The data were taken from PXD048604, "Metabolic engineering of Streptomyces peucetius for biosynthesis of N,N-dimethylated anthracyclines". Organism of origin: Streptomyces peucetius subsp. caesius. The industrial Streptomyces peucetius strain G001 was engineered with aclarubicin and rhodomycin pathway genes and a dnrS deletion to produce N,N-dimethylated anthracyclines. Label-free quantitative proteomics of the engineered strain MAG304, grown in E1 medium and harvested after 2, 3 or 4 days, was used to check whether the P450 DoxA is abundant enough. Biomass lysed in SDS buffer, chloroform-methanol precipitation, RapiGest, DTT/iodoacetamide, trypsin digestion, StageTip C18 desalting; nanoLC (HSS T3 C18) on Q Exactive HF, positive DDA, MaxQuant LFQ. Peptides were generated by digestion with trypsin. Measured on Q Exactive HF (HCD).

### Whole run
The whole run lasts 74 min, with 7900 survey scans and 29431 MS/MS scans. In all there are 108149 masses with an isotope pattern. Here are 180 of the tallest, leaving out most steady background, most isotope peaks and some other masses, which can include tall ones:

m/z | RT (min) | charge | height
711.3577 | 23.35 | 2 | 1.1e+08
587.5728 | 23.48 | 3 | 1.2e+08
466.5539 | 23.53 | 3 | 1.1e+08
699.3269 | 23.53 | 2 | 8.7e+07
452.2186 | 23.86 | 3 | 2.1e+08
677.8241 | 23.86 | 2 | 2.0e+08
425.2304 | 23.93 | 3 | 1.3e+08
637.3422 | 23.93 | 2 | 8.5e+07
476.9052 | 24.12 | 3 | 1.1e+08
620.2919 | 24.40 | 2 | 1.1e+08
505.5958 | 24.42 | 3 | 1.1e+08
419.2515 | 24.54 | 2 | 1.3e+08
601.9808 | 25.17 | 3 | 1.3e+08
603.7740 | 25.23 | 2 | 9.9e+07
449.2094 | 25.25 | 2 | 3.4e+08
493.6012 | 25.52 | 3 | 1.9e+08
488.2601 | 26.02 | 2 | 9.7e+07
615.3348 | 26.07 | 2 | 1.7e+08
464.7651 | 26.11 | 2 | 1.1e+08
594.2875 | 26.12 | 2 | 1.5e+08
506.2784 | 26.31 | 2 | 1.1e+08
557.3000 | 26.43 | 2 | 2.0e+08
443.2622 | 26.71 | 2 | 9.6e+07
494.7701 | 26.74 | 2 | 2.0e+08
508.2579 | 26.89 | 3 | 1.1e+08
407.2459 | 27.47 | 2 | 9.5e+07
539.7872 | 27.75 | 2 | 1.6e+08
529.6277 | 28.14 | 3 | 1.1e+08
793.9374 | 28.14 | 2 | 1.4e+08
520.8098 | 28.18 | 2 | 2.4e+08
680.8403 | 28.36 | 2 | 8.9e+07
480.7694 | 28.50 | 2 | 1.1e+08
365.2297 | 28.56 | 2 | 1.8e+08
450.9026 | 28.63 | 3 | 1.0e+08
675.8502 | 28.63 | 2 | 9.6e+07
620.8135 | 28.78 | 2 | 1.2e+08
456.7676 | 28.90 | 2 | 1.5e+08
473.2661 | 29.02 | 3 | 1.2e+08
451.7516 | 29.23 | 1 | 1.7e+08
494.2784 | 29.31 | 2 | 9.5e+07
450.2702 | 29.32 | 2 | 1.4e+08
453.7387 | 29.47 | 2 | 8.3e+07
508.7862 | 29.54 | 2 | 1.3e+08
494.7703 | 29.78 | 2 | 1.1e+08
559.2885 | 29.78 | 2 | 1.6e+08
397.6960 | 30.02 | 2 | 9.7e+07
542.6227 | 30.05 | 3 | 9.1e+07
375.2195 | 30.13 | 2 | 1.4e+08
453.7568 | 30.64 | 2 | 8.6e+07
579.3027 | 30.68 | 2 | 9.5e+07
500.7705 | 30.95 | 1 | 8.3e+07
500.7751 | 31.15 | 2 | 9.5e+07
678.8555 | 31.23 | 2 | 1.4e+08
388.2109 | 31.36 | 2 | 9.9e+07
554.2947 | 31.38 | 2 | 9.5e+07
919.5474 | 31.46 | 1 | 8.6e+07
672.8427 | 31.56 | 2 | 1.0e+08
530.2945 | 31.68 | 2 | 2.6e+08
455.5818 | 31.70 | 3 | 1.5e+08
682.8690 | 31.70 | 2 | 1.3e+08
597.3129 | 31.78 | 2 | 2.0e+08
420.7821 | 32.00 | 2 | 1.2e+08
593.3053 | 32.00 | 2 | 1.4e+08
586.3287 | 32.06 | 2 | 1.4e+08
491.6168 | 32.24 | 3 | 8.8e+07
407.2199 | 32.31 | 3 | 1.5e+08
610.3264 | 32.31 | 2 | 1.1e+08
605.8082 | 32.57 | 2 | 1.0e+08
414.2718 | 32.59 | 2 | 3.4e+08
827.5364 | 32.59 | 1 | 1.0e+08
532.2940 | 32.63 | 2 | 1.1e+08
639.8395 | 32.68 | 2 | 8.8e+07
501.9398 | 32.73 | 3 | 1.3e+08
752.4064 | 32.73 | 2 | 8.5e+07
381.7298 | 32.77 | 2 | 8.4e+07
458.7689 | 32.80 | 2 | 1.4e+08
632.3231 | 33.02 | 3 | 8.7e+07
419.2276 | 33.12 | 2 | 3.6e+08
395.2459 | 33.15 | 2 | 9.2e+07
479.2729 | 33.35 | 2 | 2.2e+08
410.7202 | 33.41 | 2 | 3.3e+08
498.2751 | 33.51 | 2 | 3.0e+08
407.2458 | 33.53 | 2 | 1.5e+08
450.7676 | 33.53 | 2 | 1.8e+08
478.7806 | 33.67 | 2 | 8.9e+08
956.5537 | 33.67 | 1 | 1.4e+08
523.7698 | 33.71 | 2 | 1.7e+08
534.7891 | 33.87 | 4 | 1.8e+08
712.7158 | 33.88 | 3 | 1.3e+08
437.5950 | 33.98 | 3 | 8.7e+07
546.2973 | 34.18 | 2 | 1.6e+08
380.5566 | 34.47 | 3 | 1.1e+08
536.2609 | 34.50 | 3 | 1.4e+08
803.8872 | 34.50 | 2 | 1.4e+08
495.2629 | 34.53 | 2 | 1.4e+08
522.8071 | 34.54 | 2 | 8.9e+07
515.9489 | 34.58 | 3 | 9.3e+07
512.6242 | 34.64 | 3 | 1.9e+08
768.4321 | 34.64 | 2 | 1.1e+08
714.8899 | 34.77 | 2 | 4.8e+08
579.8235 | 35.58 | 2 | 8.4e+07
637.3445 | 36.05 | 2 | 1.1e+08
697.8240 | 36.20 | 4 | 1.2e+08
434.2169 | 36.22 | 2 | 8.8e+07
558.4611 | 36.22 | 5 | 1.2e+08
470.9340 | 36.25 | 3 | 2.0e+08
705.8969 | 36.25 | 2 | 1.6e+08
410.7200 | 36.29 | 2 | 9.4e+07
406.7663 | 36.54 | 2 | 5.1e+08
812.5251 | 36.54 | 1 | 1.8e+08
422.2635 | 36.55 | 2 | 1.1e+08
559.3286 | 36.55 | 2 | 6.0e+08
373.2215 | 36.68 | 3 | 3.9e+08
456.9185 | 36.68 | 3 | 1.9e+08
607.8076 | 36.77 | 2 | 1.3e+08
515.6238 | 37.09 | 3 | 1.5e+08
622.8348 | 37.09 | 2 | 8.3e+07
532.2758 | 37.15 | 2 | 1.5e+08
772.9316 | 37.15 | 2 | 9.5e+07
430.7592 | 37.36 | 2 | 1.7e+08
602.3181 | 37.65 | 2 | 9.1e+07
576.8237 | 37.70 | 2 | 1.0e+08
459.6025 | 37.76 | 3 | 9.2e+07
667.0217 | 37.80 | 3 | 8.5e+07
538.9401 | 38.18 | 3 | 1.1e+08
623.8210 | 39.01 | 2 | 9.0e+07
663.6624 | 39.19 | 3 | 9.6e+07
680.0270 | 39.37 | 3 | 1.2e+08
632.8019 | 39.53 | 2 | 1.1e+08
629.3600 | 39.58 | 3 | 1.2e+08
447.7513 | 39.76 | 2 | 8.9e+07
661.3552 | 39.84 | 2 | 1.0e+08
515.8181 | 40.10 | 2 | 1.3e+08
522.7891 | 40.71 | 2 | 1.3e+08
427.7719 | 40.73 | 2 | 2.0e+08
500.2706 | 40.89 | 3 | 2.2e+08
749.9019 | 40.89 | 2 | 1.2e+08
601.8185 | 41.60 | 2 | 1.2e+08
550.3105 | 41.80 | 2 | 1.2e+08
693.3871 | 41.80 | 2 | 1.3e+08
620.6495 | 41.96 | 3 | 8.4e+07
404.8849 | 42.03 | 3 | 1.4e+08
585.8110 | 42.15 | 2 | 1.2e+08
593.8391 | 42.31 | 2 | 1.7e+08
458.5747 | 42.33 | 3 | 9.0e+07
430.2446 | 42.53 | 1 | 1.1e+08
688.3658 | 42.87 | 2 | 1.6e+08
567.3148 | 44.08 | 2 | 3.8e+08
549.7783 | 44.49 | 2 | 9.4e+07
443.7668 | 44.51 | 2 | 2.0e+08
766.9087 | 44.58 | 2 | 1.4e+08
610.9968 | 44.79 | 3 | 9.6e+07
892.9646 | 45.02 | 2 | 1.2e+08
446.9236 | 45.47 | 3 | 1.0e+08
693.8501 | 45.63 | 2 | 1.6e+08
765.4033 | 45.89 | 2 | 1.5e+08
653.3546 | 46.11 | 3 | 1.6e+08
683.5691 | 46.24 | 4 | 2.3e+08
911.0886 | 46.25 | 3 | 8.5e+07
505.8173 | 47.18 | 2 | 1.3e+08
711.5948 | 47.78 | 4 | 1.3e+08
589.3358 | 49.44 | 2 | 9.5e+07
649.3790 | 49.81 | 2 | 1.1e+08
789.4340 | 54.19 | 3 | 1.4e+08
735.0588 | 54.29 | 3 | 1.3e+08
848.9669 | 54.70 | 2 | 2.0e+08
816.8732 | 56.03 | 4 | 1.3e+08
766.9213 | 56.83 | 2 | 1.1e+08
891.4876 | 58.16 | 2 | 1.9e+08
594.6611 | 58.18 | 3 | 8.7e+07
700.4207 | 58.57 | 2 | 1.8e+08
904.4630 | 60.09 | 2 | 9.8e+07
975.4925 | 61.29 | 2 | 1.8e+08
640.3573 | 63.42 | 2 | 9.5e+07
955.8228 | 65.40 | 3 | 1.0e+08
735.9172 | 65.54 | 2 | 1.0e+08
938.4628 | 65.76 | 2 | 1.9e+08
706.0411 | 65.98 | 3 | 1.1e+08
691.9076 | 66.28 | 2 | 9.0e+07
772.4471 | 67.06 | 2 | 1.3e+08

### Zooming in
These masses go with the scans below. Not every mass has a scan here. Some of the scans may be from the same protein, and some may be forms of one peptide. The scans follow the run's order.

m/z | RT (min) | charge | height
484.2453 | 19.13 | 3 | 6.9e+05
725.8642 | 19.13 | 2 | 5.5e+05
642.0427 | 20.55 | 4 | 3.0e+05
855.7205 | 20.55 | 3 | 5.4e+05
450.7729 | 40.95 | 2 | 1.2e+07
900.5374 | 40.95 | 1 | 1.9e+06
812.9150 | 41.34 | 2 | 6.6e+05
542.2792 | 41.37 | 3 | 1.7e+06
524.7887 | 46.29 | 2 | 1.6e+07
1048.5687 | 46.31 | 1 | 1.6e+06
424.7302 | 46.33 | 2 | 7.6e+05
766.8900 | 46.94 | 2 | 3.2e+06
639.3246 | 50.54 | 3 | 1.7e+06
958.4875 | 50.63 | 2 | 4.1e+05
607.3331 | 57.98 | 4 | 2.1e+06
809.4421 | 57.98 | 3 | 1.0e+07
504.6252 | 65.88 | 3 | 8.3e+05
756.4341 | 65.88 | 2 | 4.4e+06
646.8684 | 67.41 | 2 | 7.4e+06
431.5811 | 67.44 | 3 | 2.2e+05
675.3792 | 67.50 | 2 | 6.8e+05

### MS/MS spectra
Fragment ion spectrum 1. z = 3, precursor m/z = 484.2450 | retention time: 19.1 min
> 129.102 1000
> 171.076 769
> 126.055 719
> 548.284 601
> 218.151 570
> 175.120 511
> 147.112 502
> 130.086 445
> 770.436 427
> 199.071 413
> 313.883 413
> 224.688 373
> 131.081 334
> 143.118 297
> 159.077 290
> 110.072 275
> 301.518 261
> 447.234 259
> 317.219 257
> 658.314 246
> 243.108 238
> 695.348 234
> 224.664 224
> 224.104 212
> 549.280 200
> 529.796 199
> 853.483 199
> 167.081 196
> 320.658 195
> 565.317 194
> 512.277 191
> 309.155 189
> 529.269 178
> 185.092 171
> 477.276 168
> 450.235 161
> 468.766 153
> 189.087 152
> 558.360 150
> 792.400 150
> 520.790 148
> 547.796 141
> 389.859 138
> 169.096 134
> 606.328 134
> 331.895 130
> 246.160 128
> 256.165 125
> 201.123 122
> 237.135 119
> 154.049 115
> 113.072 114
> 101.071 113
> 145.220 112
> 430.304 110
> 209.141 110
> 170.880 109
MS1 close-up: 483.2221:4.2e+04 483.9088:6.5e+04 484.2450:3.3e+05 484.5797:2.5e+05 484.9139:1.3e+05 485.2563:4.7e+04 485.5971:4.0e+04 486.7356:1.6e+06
Assigned peaks:
- y1, 175.120
- y2, 246.160
- y4, 447.234
- y5, 548.284
- y6, 695.348
- y7, 792.400
- b4, 529.269
- b5, 658.314
- b5-H2O^2, 320.658
Match: ERDKEPFTNSAR isolated at M+1, probability 99%

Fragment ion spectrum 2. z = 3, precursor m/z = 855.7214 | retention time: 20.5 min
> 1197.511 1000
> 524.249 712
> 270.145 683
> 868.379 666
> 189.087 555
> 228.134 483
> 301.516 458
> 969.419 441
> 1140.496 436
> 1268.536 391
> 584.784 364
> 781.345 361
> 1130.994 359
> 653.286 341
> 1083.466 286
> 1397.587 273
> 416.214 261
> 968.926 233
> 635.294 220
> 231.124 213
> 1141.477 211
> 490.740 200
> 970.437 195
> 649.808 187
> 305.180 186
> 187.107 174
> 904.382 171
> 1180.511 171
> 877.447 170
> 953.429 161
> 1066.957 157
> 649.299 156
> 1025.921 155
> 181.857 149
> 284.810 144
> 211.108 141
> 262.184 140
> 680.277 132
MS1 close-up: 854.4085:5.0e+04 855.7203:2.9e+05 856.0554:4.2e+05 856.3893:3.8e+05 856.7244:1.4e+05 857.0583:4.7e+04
Assigned peaks:
- y4, 524.249
- y5, 653.286
- y6, 781.345
- y7, 868.379
- y8, 969.419
- y9, 1083.466
- y10, 1140.496
- y11, 1197.511
- y12, 1268.536
- y13, 1397.587
- y17^2, 904.382
- y19^2, 1025.921
- b2, 189.087
- b4, 416.214
- b11^2, 584.784
- b12^2, 649.299
- y20-NH3^2, 1066.957
- y21-NH3^2, 1130.994
- y22-NH3^2, 1180.511
- b3-H2O, 270.145
- b8-H2O, 877.447
- internal-SV, 187.107
- internal-VQ, 228.134
Match: TSVQVDKHTGDEAGGNTSQEGYER, probability 99%

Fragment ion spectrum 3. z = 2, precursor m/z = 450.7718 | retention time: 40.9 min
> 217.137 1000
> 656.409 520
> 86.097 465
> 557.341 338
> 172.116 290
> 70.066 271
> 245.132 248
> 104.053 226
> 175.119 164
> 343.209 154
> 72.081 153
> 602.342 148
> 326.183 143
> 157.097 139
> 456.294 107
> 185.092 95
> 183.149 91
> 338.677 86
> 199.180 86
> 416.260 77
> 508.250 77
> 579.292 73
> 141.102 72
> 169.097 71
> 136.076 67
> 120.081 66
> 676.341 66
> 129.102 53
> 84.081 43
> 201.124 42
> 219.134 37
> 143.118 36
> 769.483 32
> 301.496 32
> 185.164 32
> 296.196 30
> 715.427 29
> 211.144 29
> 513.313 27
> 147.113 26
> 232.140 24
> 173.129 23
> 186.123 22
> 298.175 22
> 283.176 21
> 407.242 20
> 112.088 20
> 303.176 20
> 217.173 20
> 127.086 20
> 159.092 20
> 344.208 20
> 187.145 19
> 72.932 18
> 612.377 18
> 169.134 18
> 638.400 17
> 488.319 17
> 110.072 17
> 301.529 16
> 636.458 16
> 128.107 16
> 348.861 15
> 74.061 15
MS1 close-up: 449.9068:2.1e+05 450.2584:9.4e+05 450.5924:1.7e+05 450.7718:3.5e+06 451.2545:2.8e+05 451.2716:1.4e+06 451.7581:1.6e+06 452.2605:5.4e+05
Assigned peaks:
- y1, 175.119
- y3, 343.209
- y4, 456.294
- y5, 557.341
- y6, 656.409
- b2, 245.132
- y6-H2O, 638.400
- a2, 217.137
- internal-PA-CO, 141.102
- internal-PA, 169.097
- internal-VT-CO, 173.129
- internal-LP-CO, 183.149
- internal-VT, 201.124
- internal-LP, 211.144
- P immonium, 70.066
- V immonium, 72.081
- T immonium, 74.061
- L/I immonium, 86.097
- M immonium, 104.053
- R-NH3 immonium, 112.088
Match: MIVTLPAR, probability 99%
Likely also present: SPIWLQR/2 at m/z 450.26, with b2 185.092, b3 298.175, y2 303.176, y3 416.260, y4 602.342, y5 715.427

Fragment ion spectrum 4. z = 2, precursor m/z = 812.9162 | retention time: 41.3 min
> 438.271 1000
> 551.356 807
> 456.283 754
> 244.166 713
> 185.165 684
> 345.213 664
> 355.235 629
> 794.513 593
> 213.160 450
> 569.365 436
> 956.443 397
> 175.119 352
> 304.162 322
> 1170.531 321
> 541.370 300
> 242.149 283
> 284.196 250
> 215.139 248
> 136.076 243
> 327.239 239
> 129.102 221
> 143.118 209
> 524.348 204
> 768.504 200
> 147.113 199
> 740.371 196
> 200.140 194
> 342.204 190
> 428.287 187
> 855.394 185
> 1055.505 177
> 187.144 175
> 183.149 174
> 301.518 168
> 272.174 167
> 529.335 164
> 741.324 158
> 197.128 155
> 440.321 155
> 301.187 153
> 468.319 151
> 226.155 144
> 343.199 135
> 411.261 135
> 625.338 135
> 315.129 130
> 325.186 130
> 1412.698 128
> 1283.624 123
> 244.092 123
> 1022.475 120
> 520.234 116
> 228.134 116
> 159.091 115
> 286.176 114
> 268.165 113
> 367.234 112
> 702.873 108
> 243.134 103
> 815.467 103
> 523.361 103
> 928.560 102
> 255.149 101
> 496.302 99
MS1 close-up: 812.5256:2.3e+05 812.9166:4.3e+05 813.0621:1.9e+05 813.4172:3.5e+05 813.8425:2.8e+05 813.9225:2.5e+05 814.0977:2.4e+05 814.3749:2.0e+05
Assigned peaks:
- y1, 175.119
- y4, 496.302
- y5, 625.338
- y6, 740.371
- y7, 855.394
- y8, 956.443
- y9, 1055.505
- y10, 1170.531
- y11, 1283.624
- b2, 213.160
- b3, 342.204
- a2, 185.165
Match: VIELDVTN(+0.98)DEHLAR, probability 99%
From: Enoyl-[acyl-carrier-protein] reductase [NADH] (fabI, A0ABY6I3I3)

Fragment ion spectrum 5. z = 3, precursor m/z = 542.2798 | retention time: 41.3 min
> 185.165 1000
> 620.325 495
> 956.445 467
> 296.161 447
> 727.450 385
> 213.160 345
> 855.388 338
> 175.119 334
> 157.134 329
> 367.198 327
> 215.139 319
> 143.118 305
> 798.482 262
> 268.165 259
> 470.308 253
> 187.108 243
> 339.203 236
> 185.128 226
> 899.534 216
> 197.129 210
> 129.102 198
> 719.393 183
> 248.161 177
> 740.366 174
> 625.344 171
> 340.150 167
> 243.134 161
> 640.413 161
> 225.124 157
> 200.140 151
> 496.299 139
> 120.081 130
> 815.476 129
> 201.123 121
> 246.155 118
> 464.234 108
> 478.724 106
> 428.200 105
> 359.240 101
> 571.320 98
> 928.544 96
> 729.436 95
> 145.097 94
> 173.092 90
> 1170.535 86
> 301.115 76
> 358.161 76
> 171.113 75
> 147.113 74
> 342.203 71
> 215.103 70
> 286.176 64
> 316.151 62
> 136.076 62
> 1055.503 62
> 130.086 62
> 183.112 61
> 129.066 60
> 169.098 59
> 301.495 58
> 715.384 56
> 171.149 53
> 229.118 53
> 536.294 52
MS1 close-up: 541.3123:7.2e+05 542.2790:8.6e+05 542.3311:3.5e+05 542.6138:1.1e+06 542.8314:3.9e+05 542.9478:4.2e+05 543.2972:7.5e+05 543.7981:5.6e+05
The same neutral mass as scan 4, in a different charge state and at about the same time. Shared peaks include that scan's y1, y4, y5, y6, y7, y8, y9 and y10.
Assigned peaks:
- y1, 175.119
- y2, 246.155
- y3, 359.240
- y4, 496.299
- y5, 625.344
- y6, 740.366
- y7, 855.388
- y7^2, 428.200
- y8, 956.445
- y8^2, 478.724
- y9, 1055.503
- y10, 1170.535
- b2, 213.160
- b3, 342.203
- a2, 185.165
- internal-DVT, 316.151
- internal-ELD-H2O, 340.150
- internal-ELD, 358.161
Match: VIELDVTN(+0.98)DEHLAR, probability 99%
From: Enoyl-[acyl-carrier-protein] reductase [NADH] (fabI, A0ABY6I3I3)

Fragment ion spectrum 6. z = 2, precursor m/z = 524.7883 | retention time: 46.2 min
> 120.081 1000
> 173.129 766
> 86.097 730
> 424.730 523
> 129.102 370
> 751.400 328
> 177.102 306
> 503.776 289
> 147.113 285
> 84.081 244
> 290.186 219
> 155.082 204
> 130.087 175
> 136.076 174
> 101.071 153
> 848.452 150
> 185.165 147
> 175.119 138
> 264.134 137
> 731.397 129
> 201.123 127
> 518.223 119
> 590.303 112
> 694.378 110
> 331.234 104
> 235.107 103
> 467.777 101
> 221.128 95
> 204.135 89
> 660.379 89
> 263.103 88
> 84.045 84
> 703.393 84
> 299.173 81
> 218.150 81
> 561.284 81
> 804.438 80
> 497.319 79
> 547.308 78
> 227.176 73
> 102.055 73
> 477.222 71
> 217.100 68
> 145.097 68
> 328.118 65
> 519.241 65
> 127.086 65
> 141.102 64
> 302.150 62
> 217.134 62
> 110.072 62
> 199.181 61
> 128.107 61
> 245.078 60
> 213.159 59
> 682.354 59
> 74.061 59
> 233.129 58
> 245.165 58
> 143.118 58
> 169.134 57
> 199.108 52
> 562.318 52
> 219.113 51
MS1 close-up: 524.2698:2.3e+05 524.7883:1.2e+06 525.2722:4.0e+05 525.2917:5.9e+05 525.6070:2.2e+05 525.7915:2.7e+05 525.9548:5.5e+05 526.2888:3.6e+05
Assigned peaks:
- y1, 147.113
- y2, 218.150
- y3, 331.234
- y5, 547.308
- y6, 694.378
- y7, 751.400
- y8, 848.452
- y8^2, 424.730
- b2, 201.123
- y1-H2O, 129.102
- y1-NH3, 130.087
- a2, 173.129
- internal-PG-CO, 127.086
- internal-PG, 155.082
- internal-PGF, 302.150
- internal-PGFTD, 518.223
- T immonium, 74.061
- K-NH3 immonium, 84.081
- L/I immonium, 86.097
- F immonium, 120.081
Match: SIPGFTDLAK, probability 99%
From: Enoyl-[acyl-carrier-protein] reductase [NADH] (fabI, A0ABY6I3I3)

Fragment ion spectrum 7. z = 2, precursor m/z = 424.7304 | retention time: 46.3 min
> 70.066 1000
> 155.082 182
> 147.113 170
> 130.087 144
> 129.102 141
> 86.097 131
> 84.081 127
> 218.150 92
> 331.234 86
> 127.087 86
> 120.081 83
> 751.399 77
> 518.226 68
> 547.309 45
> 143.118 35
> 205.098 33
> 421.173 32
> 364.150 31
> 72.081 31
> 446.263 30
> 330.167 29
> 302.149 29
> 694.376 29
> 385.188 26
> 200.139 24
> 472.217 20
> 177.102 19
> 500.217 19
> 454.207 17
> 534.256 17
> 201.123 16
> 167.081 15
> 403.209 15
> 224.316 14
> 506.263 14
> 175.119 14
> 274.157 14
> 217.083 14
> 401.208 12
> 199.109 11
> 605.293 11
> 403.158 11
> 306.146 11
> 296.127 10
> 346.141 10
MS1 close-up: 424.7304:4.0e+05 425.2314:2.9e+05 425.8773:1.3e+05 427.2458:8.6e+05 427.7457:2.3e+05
Against scan 6, this peptide measures about 200.12 Da lighter. The peaks in common include that scan's y1, y2, y3, y5, y6 and y7.
Assigned peaks:
- y1, 147.113
- y2, 218.150
- y3, 331.234
- y4, 446.263
- y5, 547.309
- y5^2, 274.157
- y6, 694.376
- y7, 751.399
- b2, 155.082
- b3, 302.149
- b5, 518.226
- y1-H2O, 129.102
- y1-NH3, 130.087
- y2-H2O, 200.139
- y2-NH3, 201.123
- b4-H2O, 385.188
- b5-H2O, 500.217
- a2, 127.087
- internal-GF-CO, 177.102
- internal-GF, 205.098
- internal-TD, 217.083
- internal-GFT, 306.146
- internal-TDL, 330.167
- internal-FTD-H2O, 346.141
- internal-FTD, 364.150
- internal-GFTD, 421.173
- P immonium, 70.066
- K-NH3 immonium, 84.081
- L/I immonium, 86.097
- F immonium, 120.081
Match: PGFTDLAK, probability 99%
From: Enoyl-[acyl-carrier-protein] reductase [NADH] (fabI, A0ABY6I3I3)

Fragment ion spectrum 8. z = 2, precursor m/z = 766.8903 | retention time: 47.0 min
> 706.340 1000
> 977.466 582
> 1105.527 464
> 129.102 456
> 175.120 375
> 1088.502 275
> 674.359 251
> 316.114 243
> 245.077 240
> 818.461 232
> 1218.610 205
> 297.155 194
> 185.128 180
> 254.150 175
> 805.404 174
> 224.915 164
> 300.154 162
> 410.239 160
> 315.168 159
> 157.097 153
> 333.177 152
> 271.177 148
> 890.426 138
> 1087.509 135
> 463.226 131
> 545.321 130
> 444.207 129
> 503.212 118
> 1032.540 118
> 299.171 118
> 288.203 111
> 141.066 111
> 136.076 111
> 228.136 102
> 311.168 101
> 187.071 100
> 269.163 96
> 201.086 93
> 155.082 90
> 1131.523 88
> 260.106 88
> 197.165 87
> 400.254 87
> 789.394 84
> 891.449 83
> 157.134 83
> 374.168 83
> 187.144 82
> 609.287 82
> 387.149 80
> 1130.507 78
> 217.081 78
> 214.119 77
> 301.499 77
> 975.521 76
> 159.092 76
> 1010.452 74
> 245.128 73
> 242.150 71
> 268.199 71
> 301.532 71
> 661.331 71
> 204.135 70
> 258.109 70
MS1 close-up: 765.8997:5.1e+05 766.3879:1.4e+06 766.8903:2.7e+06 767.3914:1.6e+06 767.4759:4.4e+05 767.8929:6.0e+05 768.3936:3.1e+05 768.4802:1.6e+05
Assigned peaks:
- y1, 175.120
- y2, 288.203
- y4, 545.321
- y5, 674.359
- y6, 789.394
- y7, 890.426
- y8, 977.466
- y9, 1105.527
- y10, 1218.610
- b2, 157.097
- b3, 214.119
- b4, 315.168
- y2-NH3, 271.177
- y9-H2O, 1087.509
- y9-NH3, 1088.502
- b4-H2O, 297.155
- b5-H2O, 410.239
- a2, 129.102
- internal-EA, 201.086
- internal-TD, 217.081
- internal-LQ, 242.150
- internal-DE, 245.077
- internal-DEA, 316.114
- W immonium, 159.092
Match: GVGTLQSTDEAWLR, probability 99%

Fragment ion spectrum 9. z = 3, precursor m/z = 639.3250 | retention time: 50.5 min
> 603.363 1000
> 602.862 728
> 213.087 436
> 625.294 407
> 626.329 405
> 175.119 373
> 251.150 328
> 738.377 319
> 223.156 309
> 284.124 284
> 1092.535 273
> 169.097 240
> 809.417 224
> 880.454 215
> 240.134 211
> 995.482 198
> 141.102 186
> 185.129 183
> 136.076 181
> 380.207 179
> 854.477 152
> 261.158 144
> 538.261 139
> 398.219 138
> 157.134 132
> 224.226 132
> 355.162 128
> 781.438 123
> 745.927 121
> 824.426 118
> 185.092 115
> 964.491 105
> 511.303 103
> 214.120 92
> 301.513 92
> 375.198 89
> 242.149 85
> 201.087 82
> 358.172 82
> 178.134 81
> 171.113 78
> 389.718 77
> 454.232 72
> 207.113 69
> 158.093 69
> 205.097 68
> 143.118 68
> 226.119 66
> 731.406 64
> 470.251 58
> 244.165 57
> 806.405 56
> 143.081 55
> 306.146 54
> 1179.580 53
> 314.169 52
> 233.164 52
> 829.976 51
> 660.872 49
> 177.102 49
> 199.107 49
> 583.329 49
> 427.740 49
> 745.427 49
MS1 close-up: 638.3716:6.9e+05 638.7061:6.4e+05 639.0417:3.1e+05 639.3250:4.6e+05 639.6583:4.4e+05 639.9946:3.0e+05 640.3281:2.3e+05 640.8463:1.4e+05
Assigned peaks:
- y1, 175.119
- y3, 375.198
- y4, 538.261
- y5, 625.294
- y6, 738.377
- y7, 809.417
- y8, 880.454
- y9, 995.482
- y10, 1092.535
- b2, 251.150
- b3, 398.219
- b4, 511.303
- b5, 626.329
- b7, 824.426
- y1-NH3, 158.093
- y3-NH3, 358.172
- b3-H2O, 380.207
- a2, 223.156
- internal-AA, 143.081
- internal-AL-CO, 157.134
- internal-PT-CO, 171.113
- internal-DP-CO, 185.092
- internal-AL, 185.129
- internal-PT, 199.107
- internal-AE, 201.087
- internal-DP, 213.087
- internal-IF-CO, 233.164
- internal-IF, 261.158
- internal-PDA, 284.124
- internal-PDAA, 355.162
- Y immonium, 136.076
Match: HIFIDPTPDAALSYAER, probability 99%

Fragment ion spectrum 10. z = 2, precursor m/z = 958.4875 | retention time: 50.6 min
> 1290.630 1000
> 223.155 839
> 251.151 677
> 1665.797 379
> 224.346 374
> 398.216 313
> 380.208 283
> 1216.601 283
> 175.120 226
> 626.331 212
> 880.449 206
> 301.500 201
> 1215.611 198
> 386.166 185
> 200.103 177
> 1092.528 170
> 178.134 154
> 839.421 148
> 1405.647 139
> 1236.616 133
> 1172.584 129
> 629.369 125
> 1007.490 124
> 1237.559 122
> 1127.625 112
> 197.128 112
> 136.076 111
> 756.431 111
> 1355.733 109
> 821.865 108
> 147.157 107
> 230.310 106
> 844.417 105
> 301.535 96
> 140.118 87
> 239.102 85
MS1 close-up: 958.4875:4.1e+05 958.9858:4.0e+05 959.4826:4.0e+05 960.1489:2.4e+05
The same neutral mass as scan 9, in a different charge state and at about the same time. Shared peaks include scan 9's b2, b3, b5, y1, y8 and y10.
Assigned peaks:
- y1, 175.120
- y8, 880.449
- y10, 1092.528
- y12, 1290.630
- y13, 1405.647
- y15, 1665.797
- b2, 251.151
- b3, 398.216
- b5, 626.331
- b3-H2O, 380.208
- a2, 223.155
- Y immonium, 136.076
Match: HIFIDPTPDAALSYAER, probability 90%

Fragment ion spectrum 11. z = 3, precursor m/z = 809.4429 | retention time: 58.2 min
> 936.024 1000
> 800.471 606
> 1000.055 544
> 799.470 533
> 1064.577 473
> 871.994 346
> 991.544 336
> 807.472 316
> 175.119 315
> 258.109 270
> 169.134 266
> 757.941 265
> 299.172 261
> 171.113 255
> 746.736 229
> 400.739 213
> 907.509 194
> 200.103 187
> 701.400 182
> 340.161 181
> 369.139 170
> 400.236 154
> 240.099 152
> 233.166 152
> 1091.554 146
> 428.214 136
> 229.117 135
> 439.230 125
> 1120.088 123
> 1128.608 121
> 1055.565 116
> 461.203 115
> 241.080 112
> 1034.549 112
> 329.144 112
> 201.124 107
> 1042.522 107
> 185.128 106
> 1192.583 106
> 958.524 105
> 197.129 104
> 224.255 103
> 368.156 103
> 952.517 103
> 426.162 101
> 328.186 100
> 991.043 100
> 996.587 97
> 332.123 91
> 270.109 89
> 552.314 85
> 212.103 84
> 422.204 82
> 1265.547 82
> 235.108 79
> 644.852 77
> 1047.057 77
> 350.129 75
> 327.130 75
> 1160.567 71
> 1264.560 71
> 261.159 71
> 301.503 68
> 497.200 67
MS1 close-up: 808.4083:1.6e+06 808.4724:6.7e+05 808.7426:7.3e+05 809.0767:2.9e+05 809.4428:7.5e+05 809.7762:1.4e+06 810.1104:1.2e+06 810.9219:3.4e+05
Assigned peaks:
- y1, 175.119
- y11^2, 644.852
- y12^2, 701.400
- y13^2, 757.941
- y14^2, 807.472
- y15^2, 871.994
- y16^2, 907.509
- y17^2, 936.024
- y18^2, 1000.055
- y19^2, 1064.577
- y20^2, 1128.608
- b2, 171.113
- b3, 299.172
- b4, 428.214
- y8-NH3, 952.517
- y18-H2O^2, 991.043
- y18-NH3^2, 991.544
- y19-H2O^2, 1055.565
- y20-NH3^2, 1120.088
- internal-AQ, 200.103
- internal-EV-CO, 201.124
- internal-EV, 229.117
- internal-QE-H2O, 240.099
- internal-QE, 258.109
- internal-AQE, 329.144
Match: VAQEQGAEVILTAFPRPTLTER, probability 99%
From: Enoyl-[acyl-carrier-protein] reductase [NADH] (fabI, A0ABY6I3I3)

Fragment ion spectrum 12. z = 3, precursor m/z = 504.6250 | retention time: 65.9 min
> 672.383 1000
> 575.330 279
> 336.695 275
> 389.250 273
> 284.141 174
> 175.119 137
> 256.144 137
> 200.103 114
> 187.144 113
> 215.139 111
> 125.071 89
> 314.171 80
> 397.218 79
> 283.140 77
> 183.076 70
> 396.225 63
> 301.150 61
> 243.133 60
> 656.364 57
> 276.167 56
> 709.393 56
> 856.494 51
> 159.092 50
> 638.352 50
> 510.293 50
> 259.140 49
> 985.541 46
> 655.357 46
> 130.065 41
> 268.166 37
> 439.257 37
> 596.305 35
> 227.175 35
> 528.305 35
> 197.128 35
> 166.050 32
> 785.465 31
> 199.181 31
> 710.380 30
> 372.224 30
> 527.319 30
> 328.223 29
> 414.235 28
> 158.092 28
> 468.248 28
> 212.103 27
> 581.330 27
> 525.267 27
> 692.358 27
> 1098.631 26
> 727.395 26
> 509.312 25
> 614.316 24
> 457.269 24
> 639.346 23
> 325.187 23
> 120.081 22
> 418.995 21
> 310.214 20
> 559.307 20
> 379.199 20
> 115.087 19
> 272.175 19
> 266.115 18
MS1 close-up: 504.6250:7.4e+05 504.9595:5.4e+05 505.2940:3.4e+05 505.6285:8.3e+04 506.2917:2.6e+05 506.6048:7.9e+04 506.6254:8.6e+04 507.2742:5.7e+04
Assigned peaks:
- y1, 175.119
- y2, 276.167
- y3, 389.250
- y4, 575.330
- y5, 672.383
- y5^2, 336.695
- y6, 785.465
- y8, 985.541
- y9, 1098.631
- b2, 200.103
- b3, 301.150
- b4, 414.235
- b5, 527.319
- b6, 656.364
- b7, 727.395
- y1-NH3, 158.092
- y2-NH3, 259.140
- y3-NH3, 372.224
- y5-NH3, 655.357
- b2-NH3, 183.076
- b3-H2O, 283.140
- b4-H2O, 396.225
- b5-H2O, 509.312
- b5-NH3, 510.293
- b6-H2O, 638.352
- b7-H2O, 709.393
- internal-TL-CO, 187.144
- internal-TL-H2O, 197.128
- internal-LI-CO, 199.181
- internal-TL, 215.139
- internal-LI, 227.175
- internal-IE, 243.133
- internal-PW-CO, 256.144
- internal-PW, 284.141
- internal-TLI-H2O, 310.214
- internal-IEA, 314.171
- internal-TLI, 328.223
- internal-TLIE, 457.269
- W immonium, 159.092
Match: AQTLIEALPWLTR, probability 99%

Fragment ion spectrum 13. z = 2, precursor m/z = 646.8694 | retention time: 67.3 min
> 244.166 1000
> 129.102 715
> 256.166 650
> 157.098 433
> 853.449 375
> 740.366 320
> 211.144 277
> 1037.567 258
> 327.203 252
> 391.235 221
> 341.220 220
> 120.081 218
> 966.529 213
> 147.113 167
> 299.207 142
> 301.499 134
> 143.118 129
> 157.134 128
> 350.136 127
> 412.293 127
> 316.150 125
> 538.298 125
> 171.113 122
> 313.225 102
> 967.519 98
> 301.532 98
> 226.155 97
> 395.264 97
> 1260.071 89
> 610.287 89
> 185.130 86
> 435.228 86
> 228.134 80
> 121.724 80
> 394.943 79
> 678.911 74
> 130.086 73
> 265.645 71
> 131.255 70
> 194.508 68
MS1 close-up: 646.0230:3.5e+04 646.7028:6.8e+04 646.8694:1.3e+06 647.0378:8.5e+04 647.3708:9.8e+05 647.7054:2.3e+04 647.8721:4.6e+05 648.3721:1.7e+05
Assigned peaks:
- y1, 147.113
- y2, 244.166
- y3, 391.235
- y4, 538.298
- y6, 740.366
- y7, 853.449
- y8, 966.529
- y9, 1037.567
- b2, 157.098
- b3, 256.166
- b4, 327.203
- y1-NH3, 130.086
- y2-H2O, 226.155
- a2, 129.102
- a4, 299.207
- internal-VA-CO, 143.118
- internal-AL-CO, 157.134
- internal-VA, 171.113
- internal-AL, 185.130
- internal-LSD, 316.150
- internal-SDF, 350.136
- F immonium, 120.081
Match: GVVALLSDFFPK, probability 99%
From: Enoyl-[acyl-carrier-protein] reductase [NADH] (fabI, A0ABY6I3I3)

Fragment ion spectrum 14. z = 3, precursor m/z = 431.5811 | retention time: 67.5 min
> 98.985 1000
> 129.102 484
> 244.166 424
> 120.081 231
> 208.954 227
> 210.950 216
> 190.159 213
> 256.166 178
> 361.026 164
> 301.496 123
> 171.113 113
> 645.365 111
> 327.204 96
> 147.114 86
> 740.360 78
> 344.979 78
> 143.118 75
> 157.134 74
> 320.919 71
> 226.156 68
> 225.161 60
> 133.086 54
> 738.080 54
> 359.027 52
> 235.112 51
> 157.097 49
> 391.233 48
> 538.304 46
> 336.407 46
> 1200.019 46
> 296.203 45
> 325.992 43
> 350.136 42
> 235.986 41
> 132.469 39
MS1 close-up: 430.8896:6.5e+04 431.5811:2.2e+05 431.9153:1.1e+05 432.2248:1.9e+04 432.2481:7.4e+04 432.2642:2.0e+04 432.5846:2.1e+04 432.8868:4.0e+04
The same neutral mass as scan 13, at another charge and at about the same time. Recurring here: scan 13's b2, b3, b4, y1, y2, y3, y4 and y6.
Assigned peaks:
- y1, 147.114
- y2, 244.166
- y3, 391.233
- y4, 538.304
- y6, 740.360
- b2, 157.097
- b3, 256.166
- b4, 327.204
- y2-H2O, 226.156
- a2, 129.102
- internal-SDF, 350.136
- F immonium, 120.081
Match: GVVALLSDFFPK, probability 99%
From: Enoyl-[acyl-carrier-protein] reductase [NADH] (fabI, A0ABY6I3I3)

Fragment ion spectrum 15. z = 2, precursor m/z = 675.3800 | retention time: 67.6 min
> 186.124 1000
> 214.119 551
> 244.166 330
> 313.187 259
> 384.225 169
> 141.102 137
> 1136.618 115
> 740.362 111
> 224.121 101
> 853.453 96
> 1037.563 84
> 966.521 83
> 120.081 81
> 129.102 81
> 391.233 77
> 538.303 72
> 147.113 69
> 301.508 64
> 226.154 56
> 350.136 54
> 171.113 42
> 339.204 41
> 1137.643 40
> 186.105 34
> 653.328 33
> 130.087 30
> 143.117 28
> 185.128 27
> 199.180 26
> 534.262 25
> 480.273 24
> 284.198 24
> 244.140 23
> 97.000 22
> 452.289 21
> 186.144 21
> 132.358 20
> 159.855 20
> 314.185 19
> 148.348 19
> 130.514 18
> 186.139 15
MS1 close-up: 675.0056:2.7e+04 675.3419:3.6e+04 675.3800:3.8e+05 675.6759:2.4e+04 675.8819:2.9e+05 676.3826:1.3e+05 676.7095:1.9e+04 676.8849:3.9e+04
Relative to scan 13, the neutral mass is about 57.02 Da heavier. The peaks in common include that scan's y1, y2, y3, y4, y6, y7, y8 and y9. Shifted by that mass: scan 13's b2 to 214.119, b3 to 313.187, b4 to 384.225.
Assigned peaks:
- y1, 147.113
- y2, 244.166
- y3, 391.233
- y4, 538.303
- y5, 653.328
- y6, 740.362
- y7, 853.453
- y8, 966.521
- y9, 1037.563
- y10, 1136.618
- b2, 214.119
- b3, 313.187
- b4, 384.225
- y1-H2O, 129.102
- y1-NH3, 130.087
- y2-H2O, 226.154
- a2, 186.124
- internal-VA-CO, 143.117
- internal-VA, 171.113
- internal-AL, 185.128
- internal-VAL, 284.198
- internal-SDF, 350.136
- F immonium, 120.081
Match: (+57.02)-GVVALLSDFFPK, probability 75%
From: Enoyl-[acyl-carrier-protein] reductase [NADH] (fabI, A0ABY6I3I3), if the peptide is right

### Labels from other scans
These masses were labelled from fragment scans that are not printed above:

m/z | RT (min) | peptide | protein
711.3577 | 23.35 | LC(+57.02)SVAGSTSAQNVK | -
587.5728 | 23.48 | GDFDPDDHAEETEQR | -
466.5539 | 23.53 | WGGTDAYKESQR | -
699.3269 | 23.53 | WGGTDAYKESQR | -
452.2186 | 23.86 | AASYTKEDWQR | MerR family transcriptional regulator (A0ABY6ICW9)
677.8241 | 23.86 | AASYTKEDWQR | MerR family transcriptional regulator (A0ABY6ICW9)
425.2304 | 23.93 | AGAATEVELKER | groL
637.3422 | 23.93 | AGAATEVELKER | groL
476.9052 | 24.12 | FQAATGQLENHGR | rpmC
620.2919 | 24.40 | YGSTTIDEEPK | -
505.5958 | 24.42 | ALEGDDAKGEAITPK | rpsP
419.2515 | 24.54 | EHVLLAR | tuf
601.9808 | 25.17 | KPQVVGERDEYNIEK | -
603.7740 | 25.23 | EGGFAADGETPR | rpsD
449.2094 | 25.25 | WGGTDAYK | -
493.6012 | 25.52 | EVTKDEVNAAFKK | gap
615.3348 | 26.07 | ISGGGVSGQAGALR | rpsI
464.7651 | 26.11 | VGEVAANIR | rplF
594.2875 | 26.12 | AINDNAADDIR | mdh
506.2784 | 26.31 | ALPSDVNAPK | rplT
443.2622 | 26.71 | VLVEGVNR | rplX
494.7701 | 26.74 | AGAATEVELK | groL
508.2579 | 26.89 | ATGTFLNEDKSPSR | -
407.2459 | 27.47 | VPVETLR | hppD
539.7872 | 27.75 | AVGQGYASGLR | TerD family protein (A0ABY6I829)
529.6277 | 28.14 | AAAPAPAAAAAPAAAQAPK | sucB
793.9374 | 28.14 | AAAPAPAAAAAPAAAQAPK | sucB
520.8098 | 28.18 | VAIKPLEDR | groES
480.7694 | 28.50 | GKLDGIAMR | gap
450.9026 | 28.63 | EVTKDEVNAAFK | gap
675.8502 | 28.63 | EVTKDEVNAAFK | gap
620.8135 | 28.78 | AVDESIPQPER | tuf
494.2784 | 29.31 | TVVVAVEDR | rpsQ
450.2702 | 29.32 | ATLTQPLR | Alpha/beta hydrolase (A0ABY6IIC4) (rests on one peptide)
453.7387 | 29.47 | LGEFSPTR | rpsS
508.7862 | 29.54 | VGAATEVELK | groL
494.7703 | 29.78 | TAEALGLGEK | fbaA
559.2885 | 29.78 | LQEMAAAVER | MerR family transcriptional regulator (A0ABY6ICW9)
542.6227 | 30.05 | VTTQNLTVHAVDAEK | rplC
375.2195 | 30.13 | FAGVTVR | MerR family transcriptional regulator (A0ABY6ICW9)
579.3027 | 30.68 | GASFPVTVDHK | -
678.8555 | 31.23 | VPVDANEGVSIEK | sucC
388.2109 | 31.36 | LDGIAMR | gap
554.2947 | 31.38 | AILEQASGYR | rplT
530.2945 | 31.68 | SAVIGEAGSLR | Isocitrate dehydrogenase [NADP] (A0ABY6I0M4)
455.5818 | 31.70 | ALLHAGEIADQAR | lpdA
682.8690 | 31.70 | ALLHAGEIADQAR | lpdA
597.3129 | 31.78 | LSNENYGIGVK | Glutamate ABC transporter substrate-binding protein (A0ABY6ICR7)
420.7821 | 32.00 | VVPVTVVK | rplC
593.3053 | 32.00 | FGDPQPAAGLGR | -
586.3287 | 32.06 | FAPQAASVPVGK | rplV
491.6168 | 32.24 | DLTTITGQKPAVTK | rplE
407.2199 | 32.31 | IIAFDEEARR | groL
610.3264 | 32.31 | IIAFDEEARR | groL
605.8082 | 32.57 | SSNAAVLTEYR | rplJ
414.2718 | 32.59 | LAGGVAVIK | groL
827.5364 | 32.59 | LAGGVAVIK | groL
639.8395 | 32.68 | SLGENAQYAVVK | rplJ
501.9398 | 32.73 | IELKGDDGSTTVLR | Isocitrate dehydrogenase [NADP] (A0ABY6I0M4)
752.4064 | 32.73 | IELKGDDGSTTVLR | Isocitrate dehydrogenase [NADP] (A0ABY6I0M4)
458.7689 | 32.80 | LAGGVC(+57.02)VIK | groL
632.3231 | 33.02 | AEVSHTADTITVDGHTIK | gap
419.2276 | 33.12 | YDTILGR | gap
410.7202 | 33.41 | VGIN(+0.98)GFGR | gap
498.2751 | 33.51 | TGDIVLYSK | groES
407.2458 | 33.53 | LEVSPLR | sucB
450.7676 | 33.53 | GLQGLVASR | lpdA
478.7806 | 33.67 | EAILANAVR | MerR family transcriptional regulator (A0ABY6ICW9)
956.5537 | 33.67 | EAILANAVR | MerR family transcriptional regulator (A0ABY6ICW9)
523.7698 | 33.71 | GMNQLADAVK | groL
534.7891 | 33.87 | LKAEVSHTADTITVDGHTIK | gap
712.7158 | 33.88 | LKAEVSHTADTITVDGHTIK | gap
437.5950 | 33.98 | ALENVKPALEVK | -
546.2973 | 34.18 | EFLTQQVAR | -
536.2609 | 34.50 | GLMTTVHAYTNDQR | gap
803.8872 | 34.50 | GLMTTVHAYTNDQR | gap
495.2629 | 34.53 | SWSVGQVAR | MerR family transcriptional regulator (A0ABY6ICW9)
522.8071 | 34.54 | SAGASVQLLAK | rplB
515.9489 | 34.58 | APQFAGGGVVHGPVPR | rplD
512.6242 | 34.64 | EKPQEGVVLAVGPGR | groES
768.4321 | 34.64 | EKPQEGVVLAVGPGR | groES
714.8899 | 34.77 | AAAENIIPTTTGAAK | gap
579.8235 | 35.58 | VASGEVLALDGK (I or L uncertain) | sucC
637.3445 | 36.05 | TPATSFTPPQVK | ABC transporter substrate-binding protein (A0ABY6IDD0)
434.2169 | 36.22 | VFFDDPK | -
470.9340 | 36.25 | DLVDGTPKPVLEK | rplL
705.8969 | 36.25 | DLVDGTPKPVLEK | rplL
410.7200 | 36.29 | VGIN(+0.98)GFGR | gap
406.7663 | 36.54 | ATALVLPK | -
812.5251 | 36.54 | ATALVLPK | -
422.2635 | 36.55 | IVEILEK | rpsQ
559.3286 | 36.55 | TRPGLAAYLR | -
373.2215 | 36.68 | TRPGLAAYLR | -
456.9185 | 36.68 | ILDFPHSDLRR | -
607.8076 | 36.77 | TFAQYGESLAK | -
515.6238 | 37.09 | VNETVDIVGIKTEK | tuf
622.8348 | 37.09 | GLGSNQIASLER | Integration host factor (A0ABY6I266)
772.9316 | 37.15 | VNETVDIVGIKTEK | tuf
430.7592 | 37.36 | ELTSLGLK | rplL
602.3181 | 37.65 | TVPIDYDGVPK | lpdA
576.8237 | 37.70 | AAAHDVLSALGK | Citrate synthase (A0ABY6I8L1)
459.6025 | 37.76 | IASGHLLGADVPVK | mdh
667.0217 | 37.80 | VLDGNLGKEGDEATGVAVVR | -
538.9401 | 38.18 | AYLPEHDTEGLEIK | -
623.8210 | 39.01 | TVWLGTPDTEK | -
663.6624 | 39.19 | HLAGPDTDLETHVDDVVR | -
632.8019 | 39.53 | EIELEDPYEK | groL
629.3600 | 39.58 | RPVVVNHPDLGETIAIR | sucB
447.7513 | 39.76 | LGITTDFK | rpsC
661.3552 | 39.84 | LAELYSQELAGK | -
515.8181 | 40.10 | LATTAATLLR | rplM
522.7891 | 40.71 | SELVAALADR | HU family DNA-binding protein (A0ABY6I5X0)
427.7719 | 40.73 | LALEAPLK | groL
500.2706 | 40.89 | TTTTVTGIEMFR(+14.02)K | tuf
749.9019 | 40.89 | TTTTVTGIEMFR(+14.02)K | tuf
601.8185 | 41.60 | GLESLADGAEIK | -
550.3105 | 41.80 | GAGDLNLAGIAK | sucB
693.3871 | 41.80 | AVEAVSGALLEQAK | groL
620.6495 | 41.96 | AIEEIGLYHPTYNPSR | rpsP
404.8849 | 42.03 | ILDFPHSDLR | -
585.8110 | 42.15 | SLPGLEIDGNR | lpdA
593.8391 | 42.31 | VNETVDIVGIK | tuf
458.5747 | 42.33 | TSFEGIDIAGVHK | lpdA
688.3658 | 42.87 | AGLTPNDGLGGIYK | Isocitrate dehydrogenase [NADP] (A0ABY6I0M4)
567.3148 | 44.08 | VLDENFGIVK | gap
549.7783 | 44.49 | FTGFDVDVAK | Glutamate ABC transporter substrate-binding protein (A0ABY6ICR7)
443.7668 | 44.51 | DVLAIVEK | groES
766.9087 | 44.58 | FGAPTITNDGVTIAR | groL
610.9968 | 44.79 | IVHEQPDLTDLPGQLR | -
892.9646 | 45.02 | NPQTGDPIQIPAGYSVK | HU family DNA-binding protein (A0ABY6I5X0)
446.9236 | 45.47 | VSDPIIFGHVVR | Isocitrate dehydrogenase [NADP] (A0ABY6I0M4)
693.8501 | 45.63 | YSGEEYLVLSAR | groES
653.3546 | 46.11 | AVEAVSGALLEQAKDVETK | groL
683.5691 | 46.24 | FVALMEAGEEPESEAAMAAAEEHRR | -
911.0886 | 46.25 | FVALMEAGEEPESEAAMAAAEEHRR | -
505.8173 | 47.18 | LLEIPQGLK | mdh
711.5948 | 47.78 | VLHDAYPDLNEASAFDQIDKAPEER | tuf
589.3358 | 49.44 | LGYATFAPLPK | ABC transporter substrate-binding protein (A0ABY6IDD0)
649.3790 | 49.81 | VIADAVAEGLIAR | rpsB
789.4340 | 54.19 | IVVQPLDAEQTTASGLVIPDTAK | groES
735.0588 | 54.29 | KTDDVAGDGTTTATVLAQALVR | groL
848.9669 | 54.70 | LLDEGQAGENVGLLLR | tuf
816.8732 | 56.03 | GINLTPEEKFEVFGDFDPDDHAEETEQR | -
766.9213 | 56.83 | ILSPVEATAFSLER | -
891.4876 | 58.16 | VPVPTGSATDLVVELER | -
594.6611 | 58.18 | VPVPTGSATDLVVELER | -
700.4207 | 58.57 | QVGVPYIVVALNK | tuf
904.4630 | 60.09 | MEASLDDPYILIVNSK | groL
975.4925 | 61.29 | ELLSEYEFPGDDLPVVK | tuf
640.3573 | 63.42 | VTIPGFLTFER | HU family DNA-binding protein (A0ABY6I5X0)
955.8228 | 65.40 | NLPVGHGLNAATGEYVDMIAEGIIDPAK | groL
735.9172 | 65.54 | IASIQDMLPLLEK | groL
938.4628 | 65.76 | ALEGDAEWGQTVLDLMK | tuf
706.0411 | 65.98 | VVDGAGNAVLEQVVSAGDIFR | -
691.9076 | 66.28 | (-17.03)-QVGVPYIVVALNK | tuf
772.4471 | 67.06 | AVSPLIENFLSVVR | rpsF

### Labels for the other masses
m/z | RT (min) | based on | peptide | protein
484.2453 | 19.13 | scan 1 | ERDKEPFTNSAR isolated at M+1 | -
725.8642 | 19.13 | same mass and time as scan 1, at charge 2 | ERDKEPFTNSAR isolated at M+1 | -
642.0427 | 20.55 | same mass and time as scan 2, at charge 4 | TSVQVDKHTGDEAGGNTSQEGYER | -
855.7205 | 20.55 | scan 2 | TSVQVDKHTGDEAGGNTSQEGYER | -
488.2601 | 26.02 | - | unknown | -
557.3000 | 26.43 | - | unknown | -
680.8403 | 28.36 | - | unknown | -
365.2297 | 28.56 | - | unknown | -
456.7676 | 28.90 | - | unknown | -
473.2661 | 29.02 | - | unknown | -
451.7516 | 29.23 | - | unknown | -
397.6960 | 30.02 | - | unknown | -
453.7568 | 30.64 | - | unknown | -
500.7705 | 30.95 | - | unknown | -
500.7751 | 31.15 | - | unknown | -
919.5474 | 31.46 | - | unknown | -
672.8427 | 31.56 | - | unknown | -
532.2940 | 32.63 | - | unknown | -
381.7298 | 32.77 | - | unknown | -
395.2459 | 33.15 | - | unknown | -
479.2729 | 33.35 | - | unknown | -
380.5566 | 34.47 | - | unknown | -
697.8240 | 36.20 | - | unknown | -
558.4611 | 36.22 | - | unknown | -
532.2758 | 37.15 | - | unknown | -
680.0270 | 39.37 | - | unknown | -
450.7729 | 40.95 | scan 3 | MIVTLPAR | -
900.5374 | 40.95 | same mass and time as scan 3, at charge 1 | MIVTLPAR | -
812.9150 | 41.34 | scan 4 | VIELDVTN(+0.98)DEHLAR | fabI
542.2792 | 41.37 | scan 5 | VIELDVTN(+0.98)DEHLAR | fabI
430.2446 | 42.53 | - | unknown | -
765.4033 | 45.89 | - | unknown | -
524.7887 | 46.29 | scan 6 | SIPGFTDLAK | fabI
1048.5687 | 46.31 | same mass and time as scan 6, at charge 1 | SIPGFTDLAK | fabI
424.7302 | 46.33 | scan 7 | PGFTDLAK | fabI
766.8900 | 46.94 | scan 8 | GVGTLQSTDEAWLR | -
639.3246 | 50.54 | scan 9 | HIFIDPTPDAALSYAER | -
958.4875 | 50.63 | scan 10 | HIFIDPTPDAALSYAER | -
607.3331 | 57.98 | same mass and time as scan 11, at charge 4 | VAQEQGAEVILTAFPRPTLTER | fabI
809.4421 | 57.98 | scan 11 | VAQEQGAEVILTAFPRPTLTER | fabI
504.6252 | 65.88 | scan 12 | AQTLIEALPWLTR | -
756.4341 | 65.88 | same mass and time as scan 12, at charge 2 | AQTLIEALPWLTR | -
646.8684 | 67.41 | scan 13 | GVVALLSDFFPK | fabI
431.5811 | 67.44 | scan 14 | GVVALLSDFFPK | fabI
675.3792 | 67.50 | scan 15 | (+57.02)-GVVALLSDFFPK (uncertain) | fabI, if the peptide is right

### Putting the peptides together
- Scans 4, 5, 6, 7, 11, 13 and 14: 5 peptides of Enoyl-[acyl-carrier-protein] reductase [NADH] (fabI, A0ABY6I3I3). These scans cover residues 28-49, 60-73, 197-206 and 227-238 of its 255 residues. Scan 15 may belong here too.